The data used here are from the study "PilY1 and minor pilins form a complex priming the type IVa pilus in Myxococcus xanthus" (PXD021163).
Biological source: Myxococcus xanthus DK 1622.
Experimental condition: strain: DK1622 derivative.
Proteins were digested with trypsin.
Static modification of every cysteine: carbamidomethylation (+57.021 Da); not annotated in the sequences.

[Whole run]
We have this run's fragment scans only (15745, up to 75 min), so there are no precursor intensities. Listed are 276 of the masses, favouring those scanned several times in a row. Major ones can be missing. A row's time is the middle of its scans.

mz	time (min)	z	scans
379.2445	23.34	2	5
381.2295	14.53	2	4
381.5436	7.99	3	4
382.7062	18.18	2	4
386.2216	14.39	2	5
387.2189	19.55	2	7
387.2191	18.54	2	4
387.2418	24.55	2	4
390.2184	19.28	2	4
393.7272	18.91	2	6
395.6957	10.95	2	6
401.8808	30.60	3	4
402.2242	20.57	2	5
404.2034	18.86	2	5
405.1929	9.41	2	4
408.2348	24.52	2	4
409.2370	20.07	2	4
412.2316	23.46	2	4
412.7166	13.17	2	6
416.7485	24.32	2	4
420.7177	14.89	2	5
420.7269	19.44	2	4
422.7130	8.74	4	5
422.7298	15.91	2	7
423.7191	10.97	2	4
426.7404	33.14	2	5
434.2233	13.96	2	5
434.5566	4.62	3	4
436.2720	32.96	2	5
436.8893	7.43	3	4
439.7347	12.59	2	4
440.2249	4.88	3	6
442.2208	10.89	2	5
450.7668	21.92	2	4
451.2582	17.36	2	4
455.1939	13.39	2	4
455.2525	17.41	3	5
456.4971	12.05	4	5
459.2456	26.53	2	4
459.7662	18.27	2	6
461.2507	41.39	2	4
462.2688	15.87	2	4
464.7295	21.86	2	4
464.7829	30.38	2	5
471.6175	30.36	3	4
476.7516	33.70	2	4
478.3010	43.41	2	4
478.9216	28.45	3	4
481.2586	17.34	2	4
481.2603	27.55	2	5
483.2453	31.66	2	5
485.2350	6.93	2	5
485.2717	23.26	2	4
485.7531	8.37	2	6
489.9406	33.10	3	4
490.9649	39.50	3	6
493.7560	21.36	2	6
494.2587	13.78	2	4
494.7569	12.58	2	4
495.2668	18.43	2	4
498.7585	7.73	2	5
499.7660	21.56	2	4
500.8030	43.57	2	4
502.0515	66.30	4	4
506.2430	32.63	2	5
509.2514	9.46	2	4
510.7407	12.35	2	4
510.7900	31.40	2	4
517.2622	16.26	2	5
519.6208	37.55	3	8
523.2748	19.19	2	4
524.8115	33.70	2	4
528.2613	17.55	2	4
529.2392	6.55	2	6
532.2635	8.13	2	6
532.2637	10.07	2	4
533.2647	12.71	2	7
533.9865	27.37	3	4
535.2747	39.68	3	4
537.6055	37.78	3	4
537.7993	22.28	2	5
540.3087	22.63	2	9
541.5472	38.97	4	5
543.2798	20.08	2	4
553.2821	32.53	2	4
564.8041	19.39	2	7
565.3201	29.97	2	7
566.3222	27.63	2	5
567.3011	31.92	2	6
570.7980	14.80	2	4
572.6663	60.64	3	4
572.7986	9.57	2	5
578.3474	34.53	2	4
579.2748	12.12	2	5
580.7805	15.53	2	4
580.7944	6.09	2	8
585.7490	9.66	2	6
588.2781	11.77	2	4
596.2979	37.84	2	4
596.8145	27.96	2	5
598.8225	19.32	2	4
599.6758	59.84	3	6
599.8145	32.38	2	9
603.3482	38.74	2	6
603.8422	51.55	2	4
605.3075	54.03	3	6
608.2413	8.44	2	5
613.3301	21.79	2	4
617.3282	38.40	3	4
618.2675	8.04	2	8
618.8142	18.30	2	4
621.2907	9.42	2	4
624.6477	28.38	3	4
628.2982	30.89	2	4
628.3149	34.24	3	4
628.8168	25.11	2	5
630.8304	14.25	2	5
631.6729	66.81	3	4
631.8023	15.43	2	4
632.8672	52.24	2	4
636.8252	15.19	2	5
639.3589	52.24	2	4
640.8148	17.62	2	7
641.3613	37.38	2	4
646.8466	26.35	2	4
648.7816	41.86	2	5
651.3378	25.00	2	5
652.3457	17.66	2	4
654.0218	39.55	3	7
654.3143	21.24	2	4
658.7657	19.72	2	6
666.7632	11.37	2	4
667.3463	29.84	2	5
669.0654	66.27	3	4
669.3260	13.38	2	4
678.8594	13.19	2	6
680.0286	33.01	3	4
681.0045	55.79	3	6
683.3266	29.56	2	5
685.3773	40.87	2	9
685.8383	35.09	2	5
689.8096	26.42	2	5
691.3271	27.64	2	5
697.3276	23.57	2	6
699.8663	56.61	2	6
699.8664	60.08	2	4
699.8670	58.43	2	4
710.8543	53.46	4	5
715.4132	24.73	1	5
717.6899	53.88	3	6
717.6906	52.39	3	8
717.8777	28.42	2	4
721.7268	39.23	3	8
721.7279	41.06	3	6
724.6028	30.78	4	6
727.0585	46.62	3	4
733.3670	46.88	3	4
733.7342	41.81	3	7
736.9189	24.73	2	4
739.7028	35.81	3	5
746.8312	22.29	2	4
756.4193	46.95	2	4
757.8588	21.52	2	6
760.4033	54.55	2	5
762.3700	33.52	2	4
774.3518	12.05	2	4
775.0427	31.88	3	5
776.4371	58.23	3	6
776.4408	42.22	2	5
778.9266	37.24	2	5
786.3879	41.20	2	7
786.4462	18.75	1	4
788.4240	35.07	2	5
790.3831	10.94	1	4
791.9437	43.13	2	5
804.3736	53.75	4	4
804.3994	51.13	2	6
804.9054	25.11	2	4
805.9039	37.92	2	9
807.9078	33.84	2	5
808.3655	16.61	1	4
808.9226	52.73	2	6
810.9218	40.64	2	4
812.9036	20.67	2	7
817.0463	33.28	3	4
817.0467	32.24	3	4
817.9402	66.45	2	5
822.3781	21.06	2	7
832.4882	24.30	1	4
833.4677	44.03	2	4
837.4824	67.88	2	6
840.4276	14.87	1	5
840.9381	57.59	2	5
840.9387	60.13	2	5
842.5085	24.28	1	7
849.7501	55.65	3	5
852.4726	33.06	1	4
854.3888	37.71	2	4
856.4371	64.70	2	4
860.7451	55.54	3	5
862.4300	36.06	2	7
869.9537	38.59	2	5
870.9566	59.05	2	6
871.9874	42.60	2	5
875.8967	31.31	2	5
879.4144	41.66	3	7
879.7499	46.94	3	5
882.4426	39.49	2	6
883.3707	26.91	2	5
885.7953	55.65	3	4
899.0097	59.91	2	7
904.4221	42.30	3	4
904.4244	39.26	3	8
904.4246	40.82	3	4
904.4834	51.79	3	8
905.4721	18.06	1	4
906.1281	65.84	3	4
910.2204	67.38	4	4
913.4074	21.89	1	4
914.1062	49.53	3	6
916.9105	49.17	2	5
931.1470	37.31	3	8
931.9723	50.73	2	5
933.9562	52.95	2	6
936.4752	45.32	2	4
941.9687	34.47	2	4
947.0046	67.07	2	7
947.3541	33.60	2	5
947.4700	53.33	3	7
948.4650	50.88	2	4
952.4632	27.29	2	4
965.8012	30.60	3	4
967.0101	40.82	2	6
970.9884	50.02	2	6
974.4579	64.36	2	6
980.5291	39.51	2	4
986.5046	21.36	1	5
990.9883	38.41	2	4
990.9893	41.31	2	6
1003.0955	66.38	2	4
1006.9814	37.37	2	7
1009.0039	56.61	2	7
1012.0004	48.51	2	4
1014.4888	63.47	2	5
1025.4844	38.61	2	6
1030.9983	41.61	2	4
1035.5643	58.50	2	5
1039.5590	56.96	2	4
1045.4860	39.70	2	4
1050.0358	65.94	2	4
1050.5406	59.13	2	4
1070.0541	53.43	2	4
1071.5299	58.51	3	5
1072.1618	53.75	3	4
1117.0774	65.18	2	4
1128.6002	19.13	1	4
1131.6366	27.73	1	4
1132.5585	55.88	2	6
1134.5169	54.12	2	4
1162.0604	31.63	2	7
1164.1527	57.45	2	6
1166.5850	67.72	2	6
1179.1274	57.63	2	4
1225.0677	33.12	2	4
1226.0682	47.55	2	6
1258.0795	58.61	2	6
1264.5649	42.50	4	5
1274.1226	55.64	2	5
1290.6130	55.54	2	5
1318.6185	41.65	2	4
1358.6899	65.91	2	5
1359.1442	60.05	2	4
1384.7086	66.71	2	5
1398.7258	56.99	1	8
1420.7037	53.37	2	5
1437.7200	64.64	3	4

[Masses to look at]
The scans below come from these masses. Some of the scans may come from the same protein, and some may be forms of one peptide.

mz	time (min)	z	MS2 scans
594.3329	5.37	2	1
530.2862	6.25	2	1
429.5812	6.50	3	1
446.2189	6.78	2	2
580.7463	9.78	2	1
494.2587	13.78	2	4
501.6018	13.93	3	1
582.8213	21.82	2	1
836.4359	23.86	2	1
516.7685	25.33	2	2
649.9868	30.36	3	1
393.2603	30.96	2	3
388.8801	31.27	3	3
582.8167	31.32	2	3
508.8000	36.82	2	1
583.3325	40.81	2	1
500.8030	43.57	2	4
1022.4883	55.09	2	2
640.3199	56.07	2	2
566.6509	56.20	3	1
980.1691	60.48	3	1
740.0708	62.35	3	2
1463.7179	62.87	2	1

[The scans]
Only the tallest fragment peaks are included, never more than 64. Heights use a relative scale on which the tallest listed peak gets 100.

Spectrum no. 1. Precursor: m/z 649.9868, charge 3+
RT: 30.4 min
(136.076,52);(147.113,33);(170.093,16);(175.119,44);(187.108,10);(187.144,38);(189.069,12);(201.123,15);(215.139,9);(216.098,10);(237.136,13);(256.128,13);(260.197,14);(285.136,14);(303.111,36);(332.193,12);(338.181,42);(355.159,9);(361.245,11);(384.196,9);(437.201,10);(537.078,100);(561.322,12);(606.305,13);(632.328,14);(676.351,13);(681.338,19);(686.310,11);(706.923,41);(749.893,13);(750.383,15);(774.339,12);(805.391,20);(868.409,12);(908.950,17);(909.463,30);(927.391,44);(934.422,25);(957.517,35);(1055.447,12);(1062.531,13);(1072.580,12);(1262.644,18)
Ions assigned: 147.113 = y1+, 260.197 = y2+, 361.245 = y3+, 561.322 = y5+, 676.351 = y6+, 805.391 = y7+, 934.422 = y8+, 1062.531 = y9+, 1262.644 = y11+, 749.893 = y13++, 908.950 = y16++, 606.305 = y16+++, 189.069 = b2+, 303.111 = b3+, 686.310 = b6+, 868.409 = b8-H2O+
Proposed peptide: MGNFHVSIKEEDEATLK
Assignment confidence: secure, 99%

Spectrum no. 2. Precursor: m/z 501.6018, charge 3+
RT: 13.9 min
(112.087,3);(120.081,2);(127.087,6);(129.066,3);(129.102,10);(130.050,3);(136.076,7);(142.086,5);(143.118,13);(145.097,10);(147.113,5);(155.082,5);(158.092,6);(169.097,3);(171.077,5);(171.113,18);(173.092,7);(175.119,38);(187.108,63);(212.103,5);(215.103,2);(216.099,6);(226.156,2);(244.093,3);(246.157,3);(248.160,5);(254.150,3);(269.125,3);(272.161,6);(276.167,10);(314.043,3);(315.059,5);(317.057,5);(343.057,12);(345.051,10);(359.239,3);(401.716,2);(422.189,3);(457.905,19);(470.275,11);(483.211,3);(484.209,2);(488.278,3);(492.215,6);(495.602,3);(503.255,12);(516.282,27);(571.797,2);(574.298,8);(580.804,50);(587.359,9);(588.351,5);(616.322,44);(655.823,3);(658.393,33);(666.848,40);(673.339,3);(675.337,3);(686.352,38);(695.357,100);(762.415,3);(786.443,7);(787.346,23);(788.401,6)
Ions assigned: 175.119 = y1+, 503.255 = y5+, 574.298 = y6+, 675.337 = y7+, 516.282 = y10++, 580.804 = y11++, 616.322 = y12++, 666.848 = y13++, 695.357 = y14++, 171.113 = b2+, 272.161 = b3+, 158.092 = y1-NH3+, 571.797 = y11-H2O++, 686.352 = y14-H2O++, 254.150 = b3-H2O+, 143.118 = a2+, 495.602 = precursor-H2O+++, 129.066 = int(AG), 145.097 = int(TA-CO), 155.082 = int(TA-H2O), 173.092 = int(TA), 112.087 = Imm-R-NH3
Proposed peptide: LGTAESRLTAGAAER
Assignment confidence: secure, 99%

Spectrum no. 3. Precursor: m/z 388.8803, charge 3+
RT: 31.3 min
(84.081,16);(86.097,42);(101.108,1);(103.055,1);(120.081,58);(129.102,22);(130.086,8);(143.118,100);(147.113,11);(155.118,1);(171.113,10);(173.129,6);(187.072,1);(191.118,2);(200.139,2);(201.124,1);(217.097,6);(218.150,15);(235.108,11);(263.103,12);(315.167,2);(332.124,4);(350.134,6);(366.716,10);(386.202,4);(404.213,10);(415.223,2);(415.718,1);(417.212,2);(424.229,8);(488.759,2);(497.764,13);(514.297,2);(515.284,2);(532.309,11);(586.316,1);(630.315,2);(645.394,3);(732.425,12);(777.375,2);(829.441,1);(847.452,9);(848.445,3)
Ions assigned: 147.113 = y1+, 218.150 = y2+, 404.213 = y4+, 532.309 = y5+, 645.394 = y6+, 732.425 = y7+, 366.716 = y7++, 847.452 = y8+, 424.229 = y8++, 497.764 = y9++, 171.113 = b2+, 129.102 = y1-H2O+, 130.086 = y1-NH3+, 200.139 = y2-H2O+, 201.124 = y2-NH3+, 386.202 = y4-H2O+, 514.297 = y5-H2O+, 515.284 = y5-NH3+, 829.441 = y8-H2O+, 415.223 = y8-H2O++, 415.718 = y8-NH3++, 488.759 = y9-H2O++, 143.118 = a2+, 187.072 = int(GE), 235.108 = int(FD-CO), 263.103 = int(FD), 315.167 = int(KGE), 332.124 = int(FDS-H2O), 350.134 = int(FDS), 84.081 = Imm-K-NH3, 86.097 = Imm-L/I, 101.108 = Imm-K, 120.081 = Imm-F
Proposed peptide: GIFDSIKGEAK
Assignment confidence: secure, 99%

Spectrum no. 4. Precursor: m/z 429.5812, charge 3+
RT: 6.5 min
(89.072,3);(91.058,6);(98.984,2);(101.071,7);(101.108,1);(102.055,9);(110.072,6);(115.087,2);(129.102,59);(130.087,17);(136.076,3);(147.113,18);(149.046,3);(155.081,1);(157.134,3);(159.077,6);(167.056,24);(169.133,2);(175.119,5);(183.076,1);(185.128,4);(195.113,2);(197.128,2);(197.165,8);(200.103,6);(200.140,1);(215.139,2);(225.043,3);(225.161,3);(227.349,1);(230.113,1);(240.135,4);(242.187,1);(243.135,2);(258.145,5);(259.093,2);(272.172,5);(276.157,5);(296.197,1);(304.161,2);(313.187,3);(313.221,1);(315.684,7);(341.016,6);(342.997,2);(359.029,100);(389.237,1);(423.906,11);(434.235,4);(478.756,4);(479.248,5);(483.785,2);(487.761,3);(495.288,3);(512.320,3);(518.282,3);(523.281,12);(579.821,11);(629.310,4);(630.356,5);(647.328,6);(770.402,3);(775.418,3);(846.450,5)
Ions assigned: 147.113 = y1+, 276.157 = y2+, 389.237 = y3+, 518.282 = y4+, 647.328 = y5+, 775.418 = y6+, 846.450 = y7+, 487.761 = y8++, 523.281 = y9++, 579.821 = y10++, 242.187 = b2+, 313.221 = b3+, 512.320 = b5+, 129.102 = y1-H2O+, 130.087 = y1-NH3+, 258.145 = y2-H2O+, 629.310 = y5-H2O+, 478.756 = y8-H2O++, 479.248 = y8-NH3++, 225.161 = b2-NH3+, 296.197 = b3-NH3+, 495.288 = b5-NH3+, 101.108 = a1+, 423.906 = precursor-NH3+++, 313.187 = int(LAQ), 101.071 = Imm-Q, 102.055 = Imm-E
Proposed peptide: KLAQAKEELEK
Assignment confidence: secure, 99%

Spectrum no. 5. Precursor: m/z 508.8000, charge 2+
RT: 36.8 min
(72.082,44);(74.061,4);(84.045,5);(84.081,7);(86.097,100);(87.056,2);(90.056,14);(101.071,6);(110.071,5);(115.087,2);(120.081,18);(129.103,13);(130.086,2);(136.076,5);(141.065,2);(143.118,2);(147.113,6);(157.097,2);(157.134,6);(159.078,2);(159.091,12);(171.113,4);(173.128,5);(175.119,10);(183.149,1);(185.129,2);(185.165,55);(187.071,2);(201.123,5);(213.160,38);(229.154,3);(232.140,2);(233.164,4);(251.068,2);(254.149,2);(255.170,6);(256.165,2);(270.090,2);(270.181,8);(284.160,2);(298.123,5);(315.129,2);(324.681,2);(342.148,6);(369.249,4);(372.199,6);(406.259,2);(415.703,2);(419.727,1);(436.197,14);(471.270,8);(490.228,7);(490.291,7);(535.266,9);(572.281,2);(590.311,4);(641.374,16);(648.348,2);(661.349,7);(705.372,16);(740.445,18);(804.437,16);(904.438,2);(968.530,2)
Ions assigned: 175.119 = y1+, 232.140 = y2+, 436.197 = y4+, 535.266 = y5+, 648.348 = y6+, 324.681 = y6++, 705.372 = y7+, 804.437 = y8+, 213.160 = b2+, 369.249 = b4+, 372.199 = y4-CH4SO+, 471.270 = y5-CH4SO+, 641.374 = y7-CH4SO+, 740.445 = y8-CH4SO+, 185.165 = a2+, 129.103 = int(VG-CO), 143.118 = int(GL-CO), 157.097 = int(VG), 171.113 = int(GL), 256.165 = int(VVG), 270.181 = int(VGL), 72.082 = Imm-V, 86.097 = Imm-L/I
Proposed peptide: LVVGLVGM[Oxidation]GR
Assignment confidence: secure, 99%

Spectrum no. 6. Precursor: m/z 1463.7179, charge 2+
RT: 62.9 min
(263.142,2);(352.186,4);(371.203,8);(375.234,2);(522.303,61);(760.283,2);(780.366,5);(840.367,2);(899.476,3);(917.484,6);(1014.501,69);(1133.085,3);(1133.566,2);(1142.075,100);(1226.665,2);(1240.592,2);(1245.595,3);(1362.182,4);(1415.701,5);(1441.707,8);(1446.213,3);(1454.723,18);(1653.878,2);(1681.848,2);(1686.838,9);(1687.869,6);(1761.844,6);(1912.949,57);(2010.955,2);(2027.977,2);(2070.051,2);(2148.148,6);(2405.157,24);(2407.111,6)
Ions assigned: 375.234 = y3+, 522.303 = y4+, 1245.595 = y11+, 1415.701 = y13+, 1686.838 = y16+, 1912.949 = y18+, 2027.977 = y19+, 1142.075 = y21++, 899.476 = b9+, 1014.501 = b10+, 1240.592 = b12+, 1681.848 = b17+, 2070.051 = b21+, 2405.157 = b24+, 2010.955 = y19-NH3+, 1133.085 = y21-H2O++, 1133.566 = y21-NH3++, 1454.723 = precursor-H2O++, 371.203 = int(DVR)
Proposed peptide: FGGPIGDVRDPETGLGIGTMVYGDFSIR
Assignment confidence: probable, 90%

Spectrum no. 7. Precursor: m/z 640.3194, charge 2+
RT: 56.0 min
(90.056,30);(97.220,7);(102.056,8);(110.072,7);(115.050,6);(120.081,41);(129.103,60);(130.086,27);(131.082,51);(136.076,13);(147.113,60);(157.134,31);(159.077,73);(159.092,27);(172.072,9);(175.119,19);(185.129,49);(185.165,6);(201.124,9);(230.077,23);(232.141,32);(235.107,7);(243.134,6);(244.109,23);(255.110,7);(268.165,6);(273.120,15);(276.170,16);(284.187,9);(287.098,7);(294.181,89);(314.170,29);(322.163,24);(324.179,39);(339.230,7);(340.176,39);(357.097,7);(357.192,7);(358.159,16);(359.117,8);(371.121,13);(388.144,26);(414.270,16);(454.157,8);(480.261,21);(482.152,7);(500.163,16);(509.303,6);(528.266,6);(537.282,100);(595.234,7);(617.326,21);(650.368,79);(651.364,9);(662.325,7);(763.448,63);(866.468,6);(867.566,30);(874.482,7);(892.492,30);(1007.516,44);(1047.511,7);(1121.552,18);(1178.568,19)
Ions assigned: 147.113 = y1+, 294.181 = y2+, 480.261 = y3+, 537.282 = y4+, 650.368 = y5+, 763.448 = y6+, 892.492 = y7+, 1007.516 = y8+, 1121.552 = y9+, 1178.568 = y10+, 159.077 = b2+, 273.120 = b3+, 388.144 = b4+, 129.103 = y1-H2O+, 130.086 = y1-NH3+, 276.170 = y2-H2O+, 874.482 = y7-H2O+, 255.110 = b3-H2O+, 371.121 = b4-NH3+, 500.163 = b5-NH3+, 131.082 = a2+, 172.072 = int(GN), 230.077 = int(ND), 243.134 = int(EL), 244.109 = int(GW), 287.098 = int(GND), 357.192 = int(LGW), 358.159 = int(DEL), 359.117 = int(NDE), 102.056 = Imm-E, 120.081 = Imm-F, 159.092 = Imm-W
Proposed peptide: TGNDELLGWFK
Assignment confidence: secure, 99%

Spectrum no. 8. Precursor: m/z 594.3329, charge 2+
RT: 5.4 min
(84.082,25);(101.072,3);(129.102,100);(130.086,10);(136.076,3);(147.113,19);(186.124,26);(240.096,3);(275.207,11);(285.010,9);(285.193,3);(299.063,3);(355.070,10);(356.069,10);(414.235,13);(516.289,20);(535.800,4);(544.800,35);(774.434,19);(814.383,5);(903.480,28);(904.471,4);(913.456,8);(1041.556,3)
Ions assigned: 147.113 = y1+, 275.207 = y2+, 774.434 = y7+, 903.480 = y8+, 516.289 = y9++, 544.800 = y10++, 285.193 = b3+, 414.235 = b4+, 913.456 = b9+, 1041.556 = b10+, 130.086 = y1-NH3+, 535.800 = y10-H2O++, 129.102 = a2+, 186.124 = int(GK), 84.082 = Imm-K-NH3
Proposed peptide: VGKEGEEALKK
Assignment confidence: secure, 99%

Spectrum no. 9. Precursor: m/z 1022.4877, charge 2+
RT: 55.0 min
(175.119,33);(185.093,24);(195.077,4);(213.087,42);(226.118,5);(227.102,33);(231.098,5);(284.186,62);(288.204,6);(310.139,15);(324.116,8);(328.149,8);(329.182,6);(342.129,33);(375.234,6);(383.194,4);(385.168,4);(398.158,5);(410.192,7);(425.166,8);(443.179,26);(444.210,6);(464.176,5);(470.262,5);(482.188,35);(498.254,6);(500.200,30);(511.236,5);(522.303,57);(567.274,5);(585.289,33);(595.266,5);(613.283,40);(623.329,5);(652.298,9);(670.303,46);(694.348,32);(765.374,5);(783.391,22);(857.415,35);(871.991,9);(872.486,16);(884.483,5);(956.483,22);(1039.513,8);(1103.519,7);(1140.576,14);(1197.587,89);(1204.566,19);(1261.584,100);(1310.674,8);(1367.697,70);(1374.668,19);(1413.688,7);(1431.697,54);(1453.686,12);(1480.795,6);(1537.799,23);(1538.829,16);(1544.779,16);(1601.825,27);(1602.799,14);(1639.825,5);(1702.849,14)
Ions assigned: 175.119 = y1+, 288.204 = y2+, 375.234 = y3+, 522.303 = y4+, 694.348 = y6+, 857.415 = y7+, 956.483 = y8+, 1103.519 = y9+, 1204.566 = y10+, 1261.584 = y11+, 1374.668 = y12+, 1431.697 = y13+, 1544.779 = y14+, 1702.849 = y16+, 213.087 = b2+, 342.129 = b3+, 443.179 = b4+, 500.200 = b5+, 613.283 = b6+, 670.303 = b7+, 783.391 = b8+, 1140.576 = y10-CH4SO+, 1197.587 = y11-CH4SO+, 1310.674 = y12-CH4SO+, 1367.697 = y13-CH4SO+, 1413.688 = y13-H2O+, 1537.799 = y15-CH4SO+, 195.077 = b2-H2O+, 324.116 = b3-H2O+, 425.166 = b4-H2O+, 482.188 = b5-H2O+, 595.266 = b6-H2O+, 652.298 = b7-H2O+, 765.374 = b8-H2O+, 185.093 = a2+, 585.289 = a6+, 227.102 = int(PE), 231.098 = int(ET), 310.139 = int(PET-H2O), 328.149 = int(PET), 329.182 = int(TGLG), 498.254 = int(PETGL)
Proposed peptide: DPETGLGIGTM[Oxidation]VYGDFSIR
Assignment confidence: secure, 99%

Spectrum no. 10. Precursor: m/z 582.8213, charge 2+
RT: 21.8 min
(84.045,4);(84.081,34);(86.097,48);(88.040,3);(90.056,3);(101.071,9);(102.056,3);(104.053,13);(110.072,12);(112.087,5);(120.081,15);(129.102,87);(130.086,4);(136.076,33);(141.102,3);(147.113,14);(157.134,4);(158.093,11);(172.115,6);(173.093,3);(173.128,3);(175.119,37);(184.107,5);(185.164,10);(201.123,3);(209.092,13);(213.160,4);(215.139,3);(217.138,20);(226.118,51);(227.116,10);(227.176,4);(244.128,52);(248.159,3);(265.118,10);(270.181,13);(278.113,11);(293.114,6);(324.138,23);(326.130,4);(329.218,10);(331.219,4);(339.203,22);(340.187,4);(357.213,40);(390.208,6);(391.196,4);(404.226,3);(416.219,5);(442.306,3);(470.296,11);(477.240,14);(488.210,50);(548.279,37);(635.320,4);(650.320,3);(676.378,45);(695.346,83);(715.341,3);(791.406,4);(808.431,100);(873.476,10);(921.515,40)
Ions assigned: 175.119 = y1+, 390.208 = y4+, 477.240 = y5+, 548.279 = y6+, 695.346 = y7+, 808.431 = y8+, 921.515 = y9+, 244.128 = b2+, 357.213 = b3+, 470.296 = b4+, 158.093 = y1-NH3+, 791.406 = y8-NH3+, 226.118 = b2-H2O+, 339.203 = b3-H2O+, 340.187 = b3-NH3+, 88.040 = a1+, 329.218 = a3+, 227.176 = int(IL), 84.081 = Imm-K-NH3, 86.097 = Imm-L/I, 112.087 = Imm-R-NH3, 120.081 = Imm-F
Proposed peptide: DKILFASGSAR
Assignment confidence: secure, 99%

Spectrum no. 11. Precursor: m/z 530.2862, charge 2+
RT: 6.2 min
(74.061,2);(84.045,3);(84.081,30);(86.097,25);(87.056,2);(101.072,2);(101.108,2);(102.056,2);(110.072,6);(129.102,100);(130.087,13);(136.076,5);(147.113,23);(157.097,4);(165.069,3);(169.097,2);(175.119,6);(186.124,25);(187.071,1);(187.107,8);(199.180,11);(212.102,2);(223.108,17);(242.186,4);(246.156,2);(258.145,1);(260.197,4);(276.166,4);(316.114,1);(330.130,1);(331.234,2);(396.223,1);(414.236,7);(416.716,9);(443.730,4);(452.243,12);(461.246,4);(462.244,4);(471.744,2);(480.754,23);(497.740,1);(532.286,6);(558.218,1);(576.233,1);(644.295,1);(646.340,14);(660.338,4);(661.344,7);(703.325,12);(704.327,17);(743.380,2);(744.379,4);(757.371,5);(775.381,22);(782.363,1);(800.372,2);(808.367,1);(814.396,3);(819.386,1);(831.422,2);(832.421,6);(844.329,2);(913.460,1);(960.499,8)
Compared with scan 8, this peptide measures about 128.09 Da lighter. The peaks in common include scan 8's b4+, b9+ and y1+. Shifted by that mass, divided by the ion's charge: scan 8's b3+ to 157.097 (b2+ here), y7+ to 646.340 (y6+ here), y8+ to 775.381 (y7+ here), y9++ to 452.243 (y8++ here), y10++ to 480.754 (y9++ here).
Ions assigned: 147.113 = y1+, 260.197 = y2+, 331.234 = y3+, 646.340 = y6+, 775.381 = y7+, 452.243 = y8++, 960.499 = y9+, 480.754 = y9++, 157.097 = b2+, 414.236 = b4+, 800.372 = b8+, 913.460 = b9+, 130.087 = y1-NH3+, 242.186 = y2-H2O+, 757.371 = y7-H2O+, 443.730 = y8-NH3++, 471.744 = y9-H2O++, 396.223 = b4-H2O+, 782.363 = b8-H2O+, 129.102 = a2+, 186.124 = int(GK), 187.071 = int(EG), 258.145 = int(KE), 316.114 = int(EGE), 330.130 = int(EEA), 84.045 = Imm-E-H2O, 84.081 = Imm-K-NH3, 86.097 = Imm-L/I, 101.108 = Imm-K, 102.056 = Imm-E
Proposed peptide: VGKEGEEALK
Assignment confidence: secure, 99%

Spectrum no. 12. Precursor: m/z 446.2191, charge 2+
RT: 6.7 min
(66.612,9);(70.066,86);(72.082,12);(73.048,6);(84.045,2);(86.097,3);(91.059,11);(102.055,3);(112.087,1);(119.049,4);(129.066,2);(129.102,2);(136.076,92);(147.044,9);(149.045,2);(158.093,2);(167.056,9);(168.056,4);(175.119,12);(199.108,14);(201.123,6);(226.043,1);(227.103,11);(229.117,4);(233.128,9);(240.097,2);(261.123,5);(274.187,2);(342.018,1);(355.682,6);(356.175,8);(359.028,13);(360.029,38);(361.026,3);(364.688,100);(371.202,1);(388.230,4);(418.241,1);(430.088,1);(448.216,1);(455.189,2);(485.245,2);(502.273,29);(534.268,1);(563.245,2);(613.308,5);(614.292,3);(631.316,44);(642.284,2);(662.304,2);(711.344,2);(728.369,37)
Ions assigned: 175.119 = y1+, 274.187 = y2+, 388.230 = y3+, 502.273 = y4+, 631.316 = y5+, 728.369 = y6+, 364.688 = y6++, 261.123 = b2+, 158.093 = y1-NH3+, 371.202 = y3-NH3+, 485.245 = y4-NH3+, 613.308 = y5-H2O+, 614.292 = y5-NH3+, 711.344 = y6-NH3+, 355.682 = y6-H2O++, 356.175 = y6-NH3++, 233.128 = a2+, 199.108 = int(PE-CO), 227.103 = int(PE), 455.189 = int(PENN), 70.066 = Imm-P, 72.082 = Imm-V, 84.045 = Imm-E-H2O, 102.055 = Imm-E, 112.087 = Imm-R-NH3, 136.076 = Imm-Y
Proposed peptide: YPENNVR
Assignment confidence: secure, 99%

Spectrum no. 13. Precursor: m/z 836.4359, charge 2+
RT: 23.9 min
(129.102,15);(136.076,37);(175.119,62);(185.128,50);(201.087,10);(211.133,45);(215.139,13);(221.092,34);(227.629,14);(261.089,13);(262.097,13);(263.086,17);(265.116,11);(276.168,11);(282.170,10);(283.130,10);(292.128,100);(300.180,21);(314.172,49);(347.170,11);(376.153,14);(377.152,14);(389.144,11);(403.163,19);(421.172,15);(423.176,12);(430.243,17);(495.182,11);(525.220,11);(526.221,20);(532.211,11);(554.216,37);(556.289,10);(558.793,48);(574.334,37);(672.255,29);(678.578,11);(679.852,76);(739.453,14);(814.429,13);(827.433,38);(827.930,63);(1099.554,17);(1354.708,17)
Ions assigned: 175.119 = y1+, 276.168 = y2+, 574.334 = y5+, 430.243 = y7++, 558.793 = y9++, 679.852 = y11++, 185.128 = b2+, 314.172 = b3+, 556.289 = b5+, 1099.554 = y9-NH3+, 827.433 = precursor-H2O++, 827.930 = precursor-NH3++, 201.087 = int(AE)
Proposed peptide: IAELEQEREALNTR
Assignment confidence: secure, 99%

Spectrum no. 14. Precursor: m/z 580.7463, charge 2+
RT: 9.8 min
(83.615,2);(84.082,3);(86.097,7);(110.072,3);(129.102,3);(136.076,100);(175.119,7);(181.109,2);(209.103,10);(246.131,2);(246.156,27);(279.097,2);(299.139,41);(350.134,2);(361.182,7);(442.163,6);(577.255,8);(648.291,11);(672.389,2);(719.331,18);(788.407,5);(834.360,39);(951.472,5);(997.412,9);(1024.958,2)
Ions assigned: 175.119 = y1+, 246.156 = y2+, 361.182 = y3+, 577.255 = y5+, 648.291 = y6+, 719.331 = y7+, 834.360 = y8+, 997.412 = y9+, 442.163 = b3+, 299.139 = a2+, 279.097 = int(YD), 350.134 = int(YDA), 136.076 = Imm-Y
Proposed peptide: YYDAATDDAR
Assignment confidence: secure, 99%

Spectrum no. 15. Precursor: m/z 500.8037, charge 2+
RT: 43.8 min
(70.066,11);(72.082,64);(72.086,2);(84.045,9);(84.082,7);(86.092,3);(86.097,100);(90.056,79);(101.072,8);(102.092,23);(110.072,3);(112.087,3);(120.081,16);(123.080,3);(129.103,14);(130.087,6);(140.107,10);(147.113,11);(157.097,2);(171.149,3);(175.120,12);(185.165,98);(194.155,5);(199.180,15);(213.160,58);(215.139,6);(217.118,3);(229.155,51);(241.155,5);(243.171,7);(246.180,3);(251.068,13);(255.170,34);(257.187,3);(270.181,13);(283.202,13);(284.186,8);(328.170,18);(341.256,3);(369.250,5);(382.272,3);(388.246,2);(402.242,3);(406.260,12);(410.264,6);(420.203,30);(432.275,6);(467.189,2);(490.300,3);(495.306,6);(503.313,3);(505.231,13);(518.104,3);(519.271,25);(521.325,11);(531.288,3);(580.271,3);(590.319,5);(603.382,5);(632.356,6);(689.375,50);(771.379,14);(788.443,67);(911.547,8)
Compared with scan 5, the neutral mass is about 15.99 Da lighter. The peaks in common include that scan's b2+, b4+ and y1+. Moved by the same mass: that scan's y4+ to 420.203, y5+ to 519.271, y6+ to 632.356, y7+ to 689.375, y8+ to 788.443.
Ions assigned: 175.120 = y1+, 420.203 = y4+, 519.271 = y5+, 632.356 = y6+, 689.375 = y7+, 788.443 = y8+, 213.160 = b2+, 369.250 = b4+, 185.165 = a2+, 341.256 = a4+, 129.103 = int(VG-CO), 157.097 = int(VG), 270.181 = int(VGL), 72.082 = Imm-V, 86.097 = Imm-L/I, 112.087 = Imm-R-NH3
Proposed peptide: LVVGLVGMGR
Assignment confidence: secure, 99%

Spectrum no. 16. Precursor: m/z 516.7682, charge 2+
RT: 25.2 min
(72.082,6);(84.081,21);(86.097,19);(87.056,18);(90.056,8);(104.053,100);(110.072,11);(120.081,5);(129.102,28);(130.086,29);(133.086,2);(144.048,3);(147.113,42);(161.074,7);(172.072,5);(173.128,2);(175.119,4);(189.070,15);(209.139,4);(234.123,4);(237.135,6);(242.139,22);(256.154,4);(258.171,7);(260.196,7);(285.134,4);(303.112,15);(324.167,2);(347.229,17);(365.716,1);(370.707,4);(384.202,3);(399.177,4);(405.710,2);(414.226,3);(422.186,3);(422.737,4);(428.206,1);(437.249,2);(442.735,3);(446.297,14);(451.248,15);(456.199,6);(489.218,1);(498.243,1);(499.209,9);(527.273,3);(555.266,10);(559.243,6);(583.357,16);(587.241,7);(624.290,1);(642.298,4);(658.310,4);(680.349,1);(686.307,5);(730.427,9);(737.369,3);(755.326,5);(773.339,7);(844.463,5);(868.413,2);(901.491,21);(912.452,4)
Against scan 1, this peptide measures about 915.42 Da lighter. The peaks in common include scan 1's b2+, b3+, b6+, y1+ and y2+. Shifted by that mass, divided by the ion's charge: that scan's y11+ to 347.229 (y3+ here), y16++ to 451.248 (y8++ here).
Ions assigned: 147.113 = y1+, 260.196 = y2+, 347.229 = y3+, 446.297 = y4+, 583.357 = y5+, 730.427 = y6+, 365.716 = y6++, 844.463 = y7+, 422.737 = y7++, 901.491 = y8+, 451.248 = y8++, 189.070 = b2+, 303.112 = b3+, 587.241 = b5+, 686.307 = b6+, 773.339 = b7+, 129.102 = y1-H2O+, 130.086 = y1-NH3+, 414.226 = y7-NH3++, 442.735 = y8-NH3++, 755.326 = b7-H2O+, 868.413 = b8-H2O+, 161.074 = a2+, 559.243 = a5+, 658.310 = a6+, 172.072 = int(GN), 209.139 = int(HV-CO), 237.135 = int(HV), 285.134 = int(FH), 324.167 = int(HVS), 384.202 = int(FHV), 399.177 = int(NFH), 437.249 = int(HVSI), 456.199 = int(GNFH), 498.243 = int(NFHV), 72.082 = Imm-V, 84.081 = Imm-K-NH3, 86.097 = Imm-L/I, 87.056 = Imm-N, 104.053 = Imm-M, 110.072 = Imm-H, 120.081 = Imm-F
Proposed peptide: MGNFHVSIK
Assignment confidence: secure, 99%

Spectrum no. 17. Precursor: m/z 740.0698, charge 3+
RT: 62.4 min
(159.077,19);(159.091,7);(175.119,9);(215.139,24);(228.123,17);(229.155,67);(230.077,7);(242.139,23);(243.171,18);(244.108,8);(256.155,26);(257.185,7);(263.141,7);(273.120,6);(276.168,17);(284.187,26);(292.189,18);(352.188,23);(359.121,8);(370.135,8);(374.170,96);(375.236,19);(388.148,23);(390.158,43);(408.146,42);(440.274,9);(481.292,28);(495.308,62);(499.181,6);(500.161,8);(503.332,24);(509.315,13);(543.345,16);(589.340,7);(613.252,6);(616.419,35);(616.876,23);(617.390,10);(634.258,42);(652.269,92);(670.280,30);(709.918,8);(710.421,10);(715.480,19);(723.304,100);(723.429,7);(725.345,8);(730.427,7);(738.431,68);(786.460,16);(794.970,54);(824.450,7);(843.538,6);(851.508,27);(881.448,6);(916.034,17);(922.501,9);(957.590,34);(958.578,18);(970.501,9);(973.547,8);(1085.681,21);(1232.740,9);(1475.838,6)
Relative to scan 7, this peptide measures about 938.56 Da heavier. The peaks in common include scan 7's b2+, b3+ and b4+. Moved by the same mass: scan 7's y1+ to 1085.681 (y9+ here), y2+ to 1232.740 (y10+ here), y4+ to 1475.838 (y12+ here).
Ions assigned: 175.119 = y1+, 276.168 = y2+, 375.236 = y3+, 503.332 = y4+, 616.419 = y5+, 715.480 = y6+, 843.538 = y7+, 957.590 = y8+, 1085.681 = y9+, 543.345 = y9++, 1232.740 = y10+, 616.876 = y10++, 709.918 = y11++, 1475.838 = y12+, 738.431 = y12++, 794.970 = y13++, 851.508 = y14++, 916.034 = y15++, 973.547 = y16++, 159.077 = b2+, 273.120 = b3+, 388.148 = b4+, 922.501 = b16++, 786.460 = y13-NH3++, 370.135 = b4-H2O+, 499.181 = b5-H2O+, 500.161 = b5-NH3+, 613.252 = b6-NH3+, 725.345 = b7-H2O+, 359.121 = int(NDE), 159.091 = Imm-W, 710.421 = y11++ isotope
Proposed peptide: TGNDELLGWFKNQVLKVTR
Assignment confidence: secure, 99%

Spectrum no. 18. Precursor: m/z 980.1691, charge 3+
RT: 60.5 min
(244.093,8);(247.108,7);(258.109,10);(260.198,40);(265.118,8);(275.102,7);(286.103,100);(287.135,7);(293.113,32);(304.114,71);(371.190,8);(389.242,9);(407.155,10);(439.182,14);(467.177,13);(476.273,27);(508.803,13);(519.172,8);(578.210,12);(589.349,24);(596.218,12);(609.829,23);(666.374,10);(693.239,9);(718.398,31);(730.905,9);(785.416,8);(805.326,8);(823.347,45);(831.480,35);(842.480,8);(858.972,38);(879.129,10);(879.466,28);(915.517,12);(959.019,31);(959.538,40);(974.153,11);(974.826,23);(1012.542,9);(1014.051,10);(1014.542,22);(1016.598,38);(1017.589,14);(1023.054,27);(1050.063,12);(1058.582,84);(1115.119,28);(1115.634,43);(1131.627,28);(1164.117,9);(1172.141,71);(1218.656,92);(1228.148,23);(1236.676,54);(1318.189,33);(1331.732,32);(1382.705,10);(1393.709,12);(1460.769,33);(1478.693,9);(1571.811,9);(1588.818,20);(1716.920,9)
Ions assigned: 260.198 = y2+, 389.242 = y3+, 476.273 = y4+, 589.349 = y5+, 718.398 = y6+, 831.480 = y7+, 1016.598 = y9+, 508.803 = y9++, 1131.627 = y10+, 1218.656 = y11+, 609.829 = y11++, 1331.732 = y12+, 666.374 = y12++, 1460.769 = y13+, 730.905 = y13++, 1588.818 = y14+, 1716.920 = y15+, 858.972 = y15++, 915.517 = y16++, 959.019 = y17++, 1023.054 = y18++, 1058.582 = y19++, 1115.119 = y20++, 1172.141 = y21++, 1236.676 = y22++, 1318.189 = y23++, 879.129 = y23+++, 1382.705 = y24++, 304.114 = b3+, 467.177 = b4+, 596.218 = b5+, 823.347 = b7+, 1478.693 = b13+, 1571.811 = y14-NH3+, 1014.051 = y18-H2O++, 1014.542 = y18-NH3++, 1050.063 = y19-NH3++, 1228.148 = y22-NH3++, 286.103 = b3-H2O+, 578.210 = b5-H2O+, 693.239 = b6-NH3+, 805.326 = b7-H2O+, 439.182 = a4+, 974.153 = precursor-H2O+++, 244.093 = int(EN), 258.109 = int(QE), 265.118 = int(EY-CO), 275.102 = int(EY-H2O), 287.135 = int(AQS), 293.113 = int(EY), 371.190 = int(QEI), 407.155 = int(YEN), 879.466 = y23+++ isotope
Proposed peptide: SSEYENLAQSLKQEISDGKIELSELK
Assignment confidence: secure, 99%

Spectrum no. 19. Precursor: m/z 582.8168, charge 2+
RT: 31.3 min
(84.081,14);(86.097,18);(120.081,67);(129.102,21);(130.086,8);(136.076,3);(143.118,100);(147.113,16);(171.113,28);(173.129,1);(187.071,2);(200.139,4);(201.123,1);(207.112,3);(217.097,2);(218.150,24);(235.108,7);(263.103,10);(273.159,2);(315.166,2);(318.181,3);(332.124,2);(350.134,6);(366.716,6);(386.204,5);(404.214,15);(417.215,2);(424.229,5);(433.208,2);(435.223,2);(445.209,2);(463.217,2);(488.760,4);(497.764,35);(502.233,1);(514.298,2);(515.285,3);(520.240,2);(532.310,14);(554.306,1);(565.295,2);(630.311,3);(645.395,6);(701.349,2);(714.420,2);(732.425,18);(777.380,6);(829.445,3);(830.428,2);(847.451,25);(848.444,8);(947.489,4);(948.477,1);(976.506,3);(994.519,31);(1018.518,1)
Same neutral mass as scan 3, at another charge and at about the same time. The peaks in common include that scan's y4+, y5+, y6+, y7+, y7++, y8+, y8++ and y9++.
Ions assigned: 147.113 = y1+, 218.150 = y2+, 404.214 = y4+, 532.310 = y5+, 645.395 = y6+, 732.425 = y7+, 366.716 = y7++, 847.451 = y8+, 424.229 = y8++, 994.519 = y9+, 497.764 = y9++, 554.306 = y10++, 171.113 = b2+, 318.181 = b3+, 433.208 = b4+, 520.240 = b5+, 947.489 = b9+, 1018.518 = b10+, 129.102 = y1-H2O+, 130.086 = y1-NH3+, 200.139 = y2-H2O+, 201.123 = y2-NH3+, 386.204 = y4-H2O+, 514.298 = y5-H2O+, 515.285 = y5-NH3+, 714.420 = y7-H2O+, 829.445 = y8-H2O+, 830.428 = y8-NH3+, 976.506 = y9-H2O+, 488.760 = y9-H2O++, 502.233 = b5-H2O+, 143.118 = a2+, 187.071 = int(GE), 235.108 = int(FD-CO), 263.103 = int(FD), 315.166 = int(KGE), 332.124 = int(FDS-H2O), 350.134 = int(FDS), 463.217 = int(IFDS), 84.081 = Imm-K-NH3, 86.097 = Imm-L/I, 120.081 = Imm-F
Proposed peptide: GIFDSIKGEAK
Assignment confidence: secure, 99%

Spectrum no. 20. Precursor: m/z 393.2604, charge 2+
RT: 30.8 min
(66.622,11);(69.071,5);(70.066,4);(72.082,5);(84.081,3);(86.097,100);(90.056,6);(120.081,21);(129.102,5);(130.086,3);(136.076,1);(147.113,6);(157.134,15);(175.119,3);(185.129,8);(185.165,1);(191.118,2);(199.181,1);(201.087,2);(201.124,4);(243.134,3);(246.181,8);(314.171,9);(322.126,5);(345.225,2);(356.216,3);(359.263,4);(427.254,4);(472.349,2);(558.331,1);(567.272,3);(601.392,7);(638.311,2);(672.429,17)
Ions assigned: 147.113 = y1+, 246.181 = y2+, 359.263 = y3+, 472.349 = y4+, 601.392 = y5+, 672.429 = y6+, 185.129 = b2+, 314.171 = b3+, 427.254 = b4+, 129.102 = y1-H2O+, 130.086 = y1-NH3+, 157.134 = a2+, 201.087 = int(AE), 243.134 = int(EL), 356.216 = int(ELL), 72.082 = Imm-V, 84.081 = Imm-K-NH3, 86.097 = Imm-L/I
Proposed peptide: IAELLVK
Assignment confidence: secure, 99%

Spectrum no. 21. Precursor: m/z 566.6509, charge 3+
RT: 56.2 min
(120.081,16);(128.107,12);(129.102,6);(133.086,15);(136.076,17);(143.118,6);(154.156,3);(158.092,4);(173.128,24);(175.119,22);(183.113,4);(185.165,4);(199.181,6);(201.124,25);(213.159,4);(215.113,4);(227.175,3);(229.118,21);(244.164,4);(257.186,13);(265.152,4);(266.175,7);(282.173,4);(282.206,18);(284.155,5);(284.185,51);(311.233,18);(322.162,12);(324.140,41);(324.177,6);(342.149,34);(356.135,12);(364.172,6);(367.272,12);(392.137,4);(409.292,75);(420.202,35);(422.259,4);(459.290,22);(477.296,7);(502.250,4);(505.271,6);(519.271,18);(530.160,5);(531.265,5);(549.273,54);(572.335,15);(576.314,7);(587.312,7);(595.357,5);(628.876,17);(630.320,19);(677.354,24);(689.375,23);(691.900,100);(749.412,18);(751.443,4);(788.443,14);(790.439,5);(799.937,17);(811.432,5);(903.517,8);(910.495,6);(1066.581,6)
Relative to scan 15, the neutral mass is about 697.34 Da heavier. The peaks in common include scan 15's y1+, y4+, y5+, y7+ and y8+. Shifted by that mass: that scan's b2+ to 910.495 (b8+ here), b4+ to 1066.581 (b10+ here).
Ions assigned: 175.119 = y1+, 420.202 = y4+, 519.271 = y5+, 689.375 = y7+, 788.443 = y8+, 691.900 = y13++, 749.412 = y14++, 799.937 = y15++, 201.124 = b2+, 811.432 = b7+, 910.495 = b8+, 1066.581 = b10+, 158.092 = y1-NH3+, 215.113 = y2-NH3+, 183.113 = b2-H2O+, 173.128 = a2+, 595.357 = int(PERLV)
Proposed peptide: VTDPERLVVGLVGMGR
Assignment confidence: secure, 99%

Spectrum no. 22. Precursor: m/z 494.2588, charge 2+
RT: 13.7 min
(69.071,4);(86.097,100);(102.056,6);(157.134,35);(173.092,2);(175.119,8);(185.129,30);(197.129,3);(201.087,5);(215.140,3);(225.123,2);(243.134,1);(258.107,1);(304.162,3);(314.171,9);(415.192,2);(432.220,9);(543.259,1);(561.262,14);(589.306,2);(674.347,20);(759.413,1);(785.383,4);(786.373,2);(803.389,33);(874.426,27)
Compared with scan 13, the neutral mass is about 684.35 Da lighter. Shared peaks include scan 13's b2+, b3+ and y1+.
Ions assigned: 175.119 = y1+, 304.162 = y2+, 432.220 = y3+, 561.262 = y4+, 674.347 = y5+, 803.389 = y6+, 874.426 = y7+, 185.129 = b2+, 314.171 = b3+, 415.192 = y3-NH3+, 785.383 = y6-H2O+, 157.134 = a2+, 173.092 = int(AE-CO), 201.087 = int(AE), 215.140 = int(EL-CO), 225.123 = int(EL-H2O), 243.134 = int(EL), 258.107 = int(EQ), 86.097 = Imm-L/I, 102.056 = Imm-E
Proposed peptide: IAELEQER
Assignment confidence: secure, 99%

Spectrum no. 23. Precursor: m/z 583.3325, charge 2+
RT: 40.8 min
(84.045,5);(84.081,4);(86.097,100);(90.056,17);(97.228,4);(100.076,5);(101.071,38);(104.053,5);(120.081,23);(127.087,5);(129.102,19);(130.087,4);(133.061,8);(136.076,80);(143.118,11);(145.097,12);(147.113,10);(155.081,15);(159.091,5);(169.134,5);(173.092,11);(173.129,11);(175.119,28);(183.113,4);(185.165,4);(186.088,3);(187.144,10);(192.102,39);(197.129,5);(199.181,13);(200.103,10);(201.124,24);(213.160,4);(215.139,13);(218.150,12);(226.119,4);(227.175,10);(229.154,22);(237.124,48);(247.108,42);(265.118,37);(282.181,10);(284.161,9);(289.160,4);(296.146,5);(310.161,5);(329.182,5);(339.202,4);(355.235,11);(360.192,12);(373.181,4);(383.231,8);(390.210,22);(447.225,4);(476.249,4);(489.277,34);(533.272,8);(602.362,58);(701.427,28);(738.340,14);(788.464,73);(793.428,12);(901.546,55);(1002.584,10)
Ions assigned: 175.119 = y1+, 289.160 = y2+, 390.210 = y3+, 489.277 = y4+, 602.362 = y5+, 701.427 = y6+, 788.464 = y7+, 901.546 = y8+, 1002.584 = y9+, 265.118 = b2+, 373.181 = y3-NH3+, 247.108 = b2-H2O+, 360.192 = b3-H2O+, 447.225 = b4-H2O+, 237.124 = a2+, 173.129 = int(LS-CO), 183.113 = int(LS-H2O), 185.165 = int(VL-CO), 187.144 = int(TL-CO), 197.129 = int(TL-H2O), 201.124 = int(LS), 213.160 = int(VL), 215.139 = int(TL), 86.097 = Imm-L/I, 136.076 = Imm-Y
Proposed peptide: YTLSVLVTNR
Assignment confidence: secure, 99%

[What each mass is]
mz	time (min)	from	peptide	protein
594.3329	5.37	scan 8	VGKEGEEALKK	Chemotaxis protein MotB (Q1DE07)
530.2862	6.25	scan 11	VGKEGEEALK	Chemotaxis protein MotB (Q1DE07)
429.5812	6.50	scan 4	KLAQAKEELEK	Chemotaxis protein MotB (Q1DE07)
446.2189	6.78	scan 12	YPENNVR	Antifreeze protein (Q1D0V2)
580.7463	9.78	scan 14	YYDAATDDAR	glpD
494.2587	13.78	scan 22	IAELEQER	Chemotaxis protein MotB (Q1DE07)
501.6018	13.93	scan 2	LGTAESRLTAGAAER	Chemotaxis protein MotB (Q1DE07)
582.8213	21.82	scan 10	DKILFASGSAR	Chemotaxis protein MotB (Q1DE07)
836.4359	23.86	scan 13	IAELEQEREALNTR	Chemotaxis protein MotB (Q1DE07)
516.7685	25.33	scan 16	MGNFHVSIK	Antifreeze protein (Q1D0V2)
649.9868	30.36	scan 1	MGNFHVSIKEEDEATLK	Antifreeze protein (Q1D0V2)
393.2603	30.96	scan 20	IAELLVK	Antifreeze protein (Q1D0V2)
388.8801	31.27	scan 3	GIFDSIKGEAK	Antifreeze protein (Q1D0V2)
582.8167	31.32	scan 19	GIFDSIKGEAK	Antifreeze protein (Q1D0V2)
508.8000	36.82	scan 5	LVVGLVGM[Oxidation]GR	Antifreeze protein (Q1D0V2)
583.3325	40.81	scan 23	YTLSVLVTNR	Kinesin (Q1D805)
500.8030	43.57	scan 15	LVVGLVGMGR	Antifreeze protein (Q1D0V2)
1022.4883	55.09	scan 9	DPETGLGIGTM[Oxidation]VYGDFSIR	Antifreeze protein (Q1D0V2)
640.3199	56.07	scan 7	TGNDELLGWFK	Antifreeze protein (Q1D0V2)
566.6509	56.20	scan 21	VTDPERLVVGLVGMGR	Antifreeze protein (Q1D0V2)
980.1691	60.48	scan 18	SSEYENLAQSLKQEISDGKIELSELK	Chemotaxis protein MotB (Q1DE07)
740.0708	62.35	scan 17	TGNDELLGWFKNQVLKVTR	Antifreeze protein (Q1D0V2)
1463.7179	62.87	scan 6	FGGPIGDVRDPETGLGIGTMVYGDFSIR	Antifreeze protein (Q1D0V2)

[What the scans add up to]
- Scans 1, 3, 5, 6, 7, 9, 12, 15, 16, 17, 19, 20 and 21: 11 peptides of Antifreeze protein (MXAN_5582, Q1D0V2). These scans cover residues 2-12, 30-36, 106-168, 171-177 and 216-232 of its 349 residues.
- Scans 2, 4, 8, 10, 11, 13, 18 and 22: 8 peptides of Chemotaxis protein MotB (MXAN_0855, Q1DE07). These scans cover residues 59-87, 110-120, 122-147 and 156-177 of its 267 residues.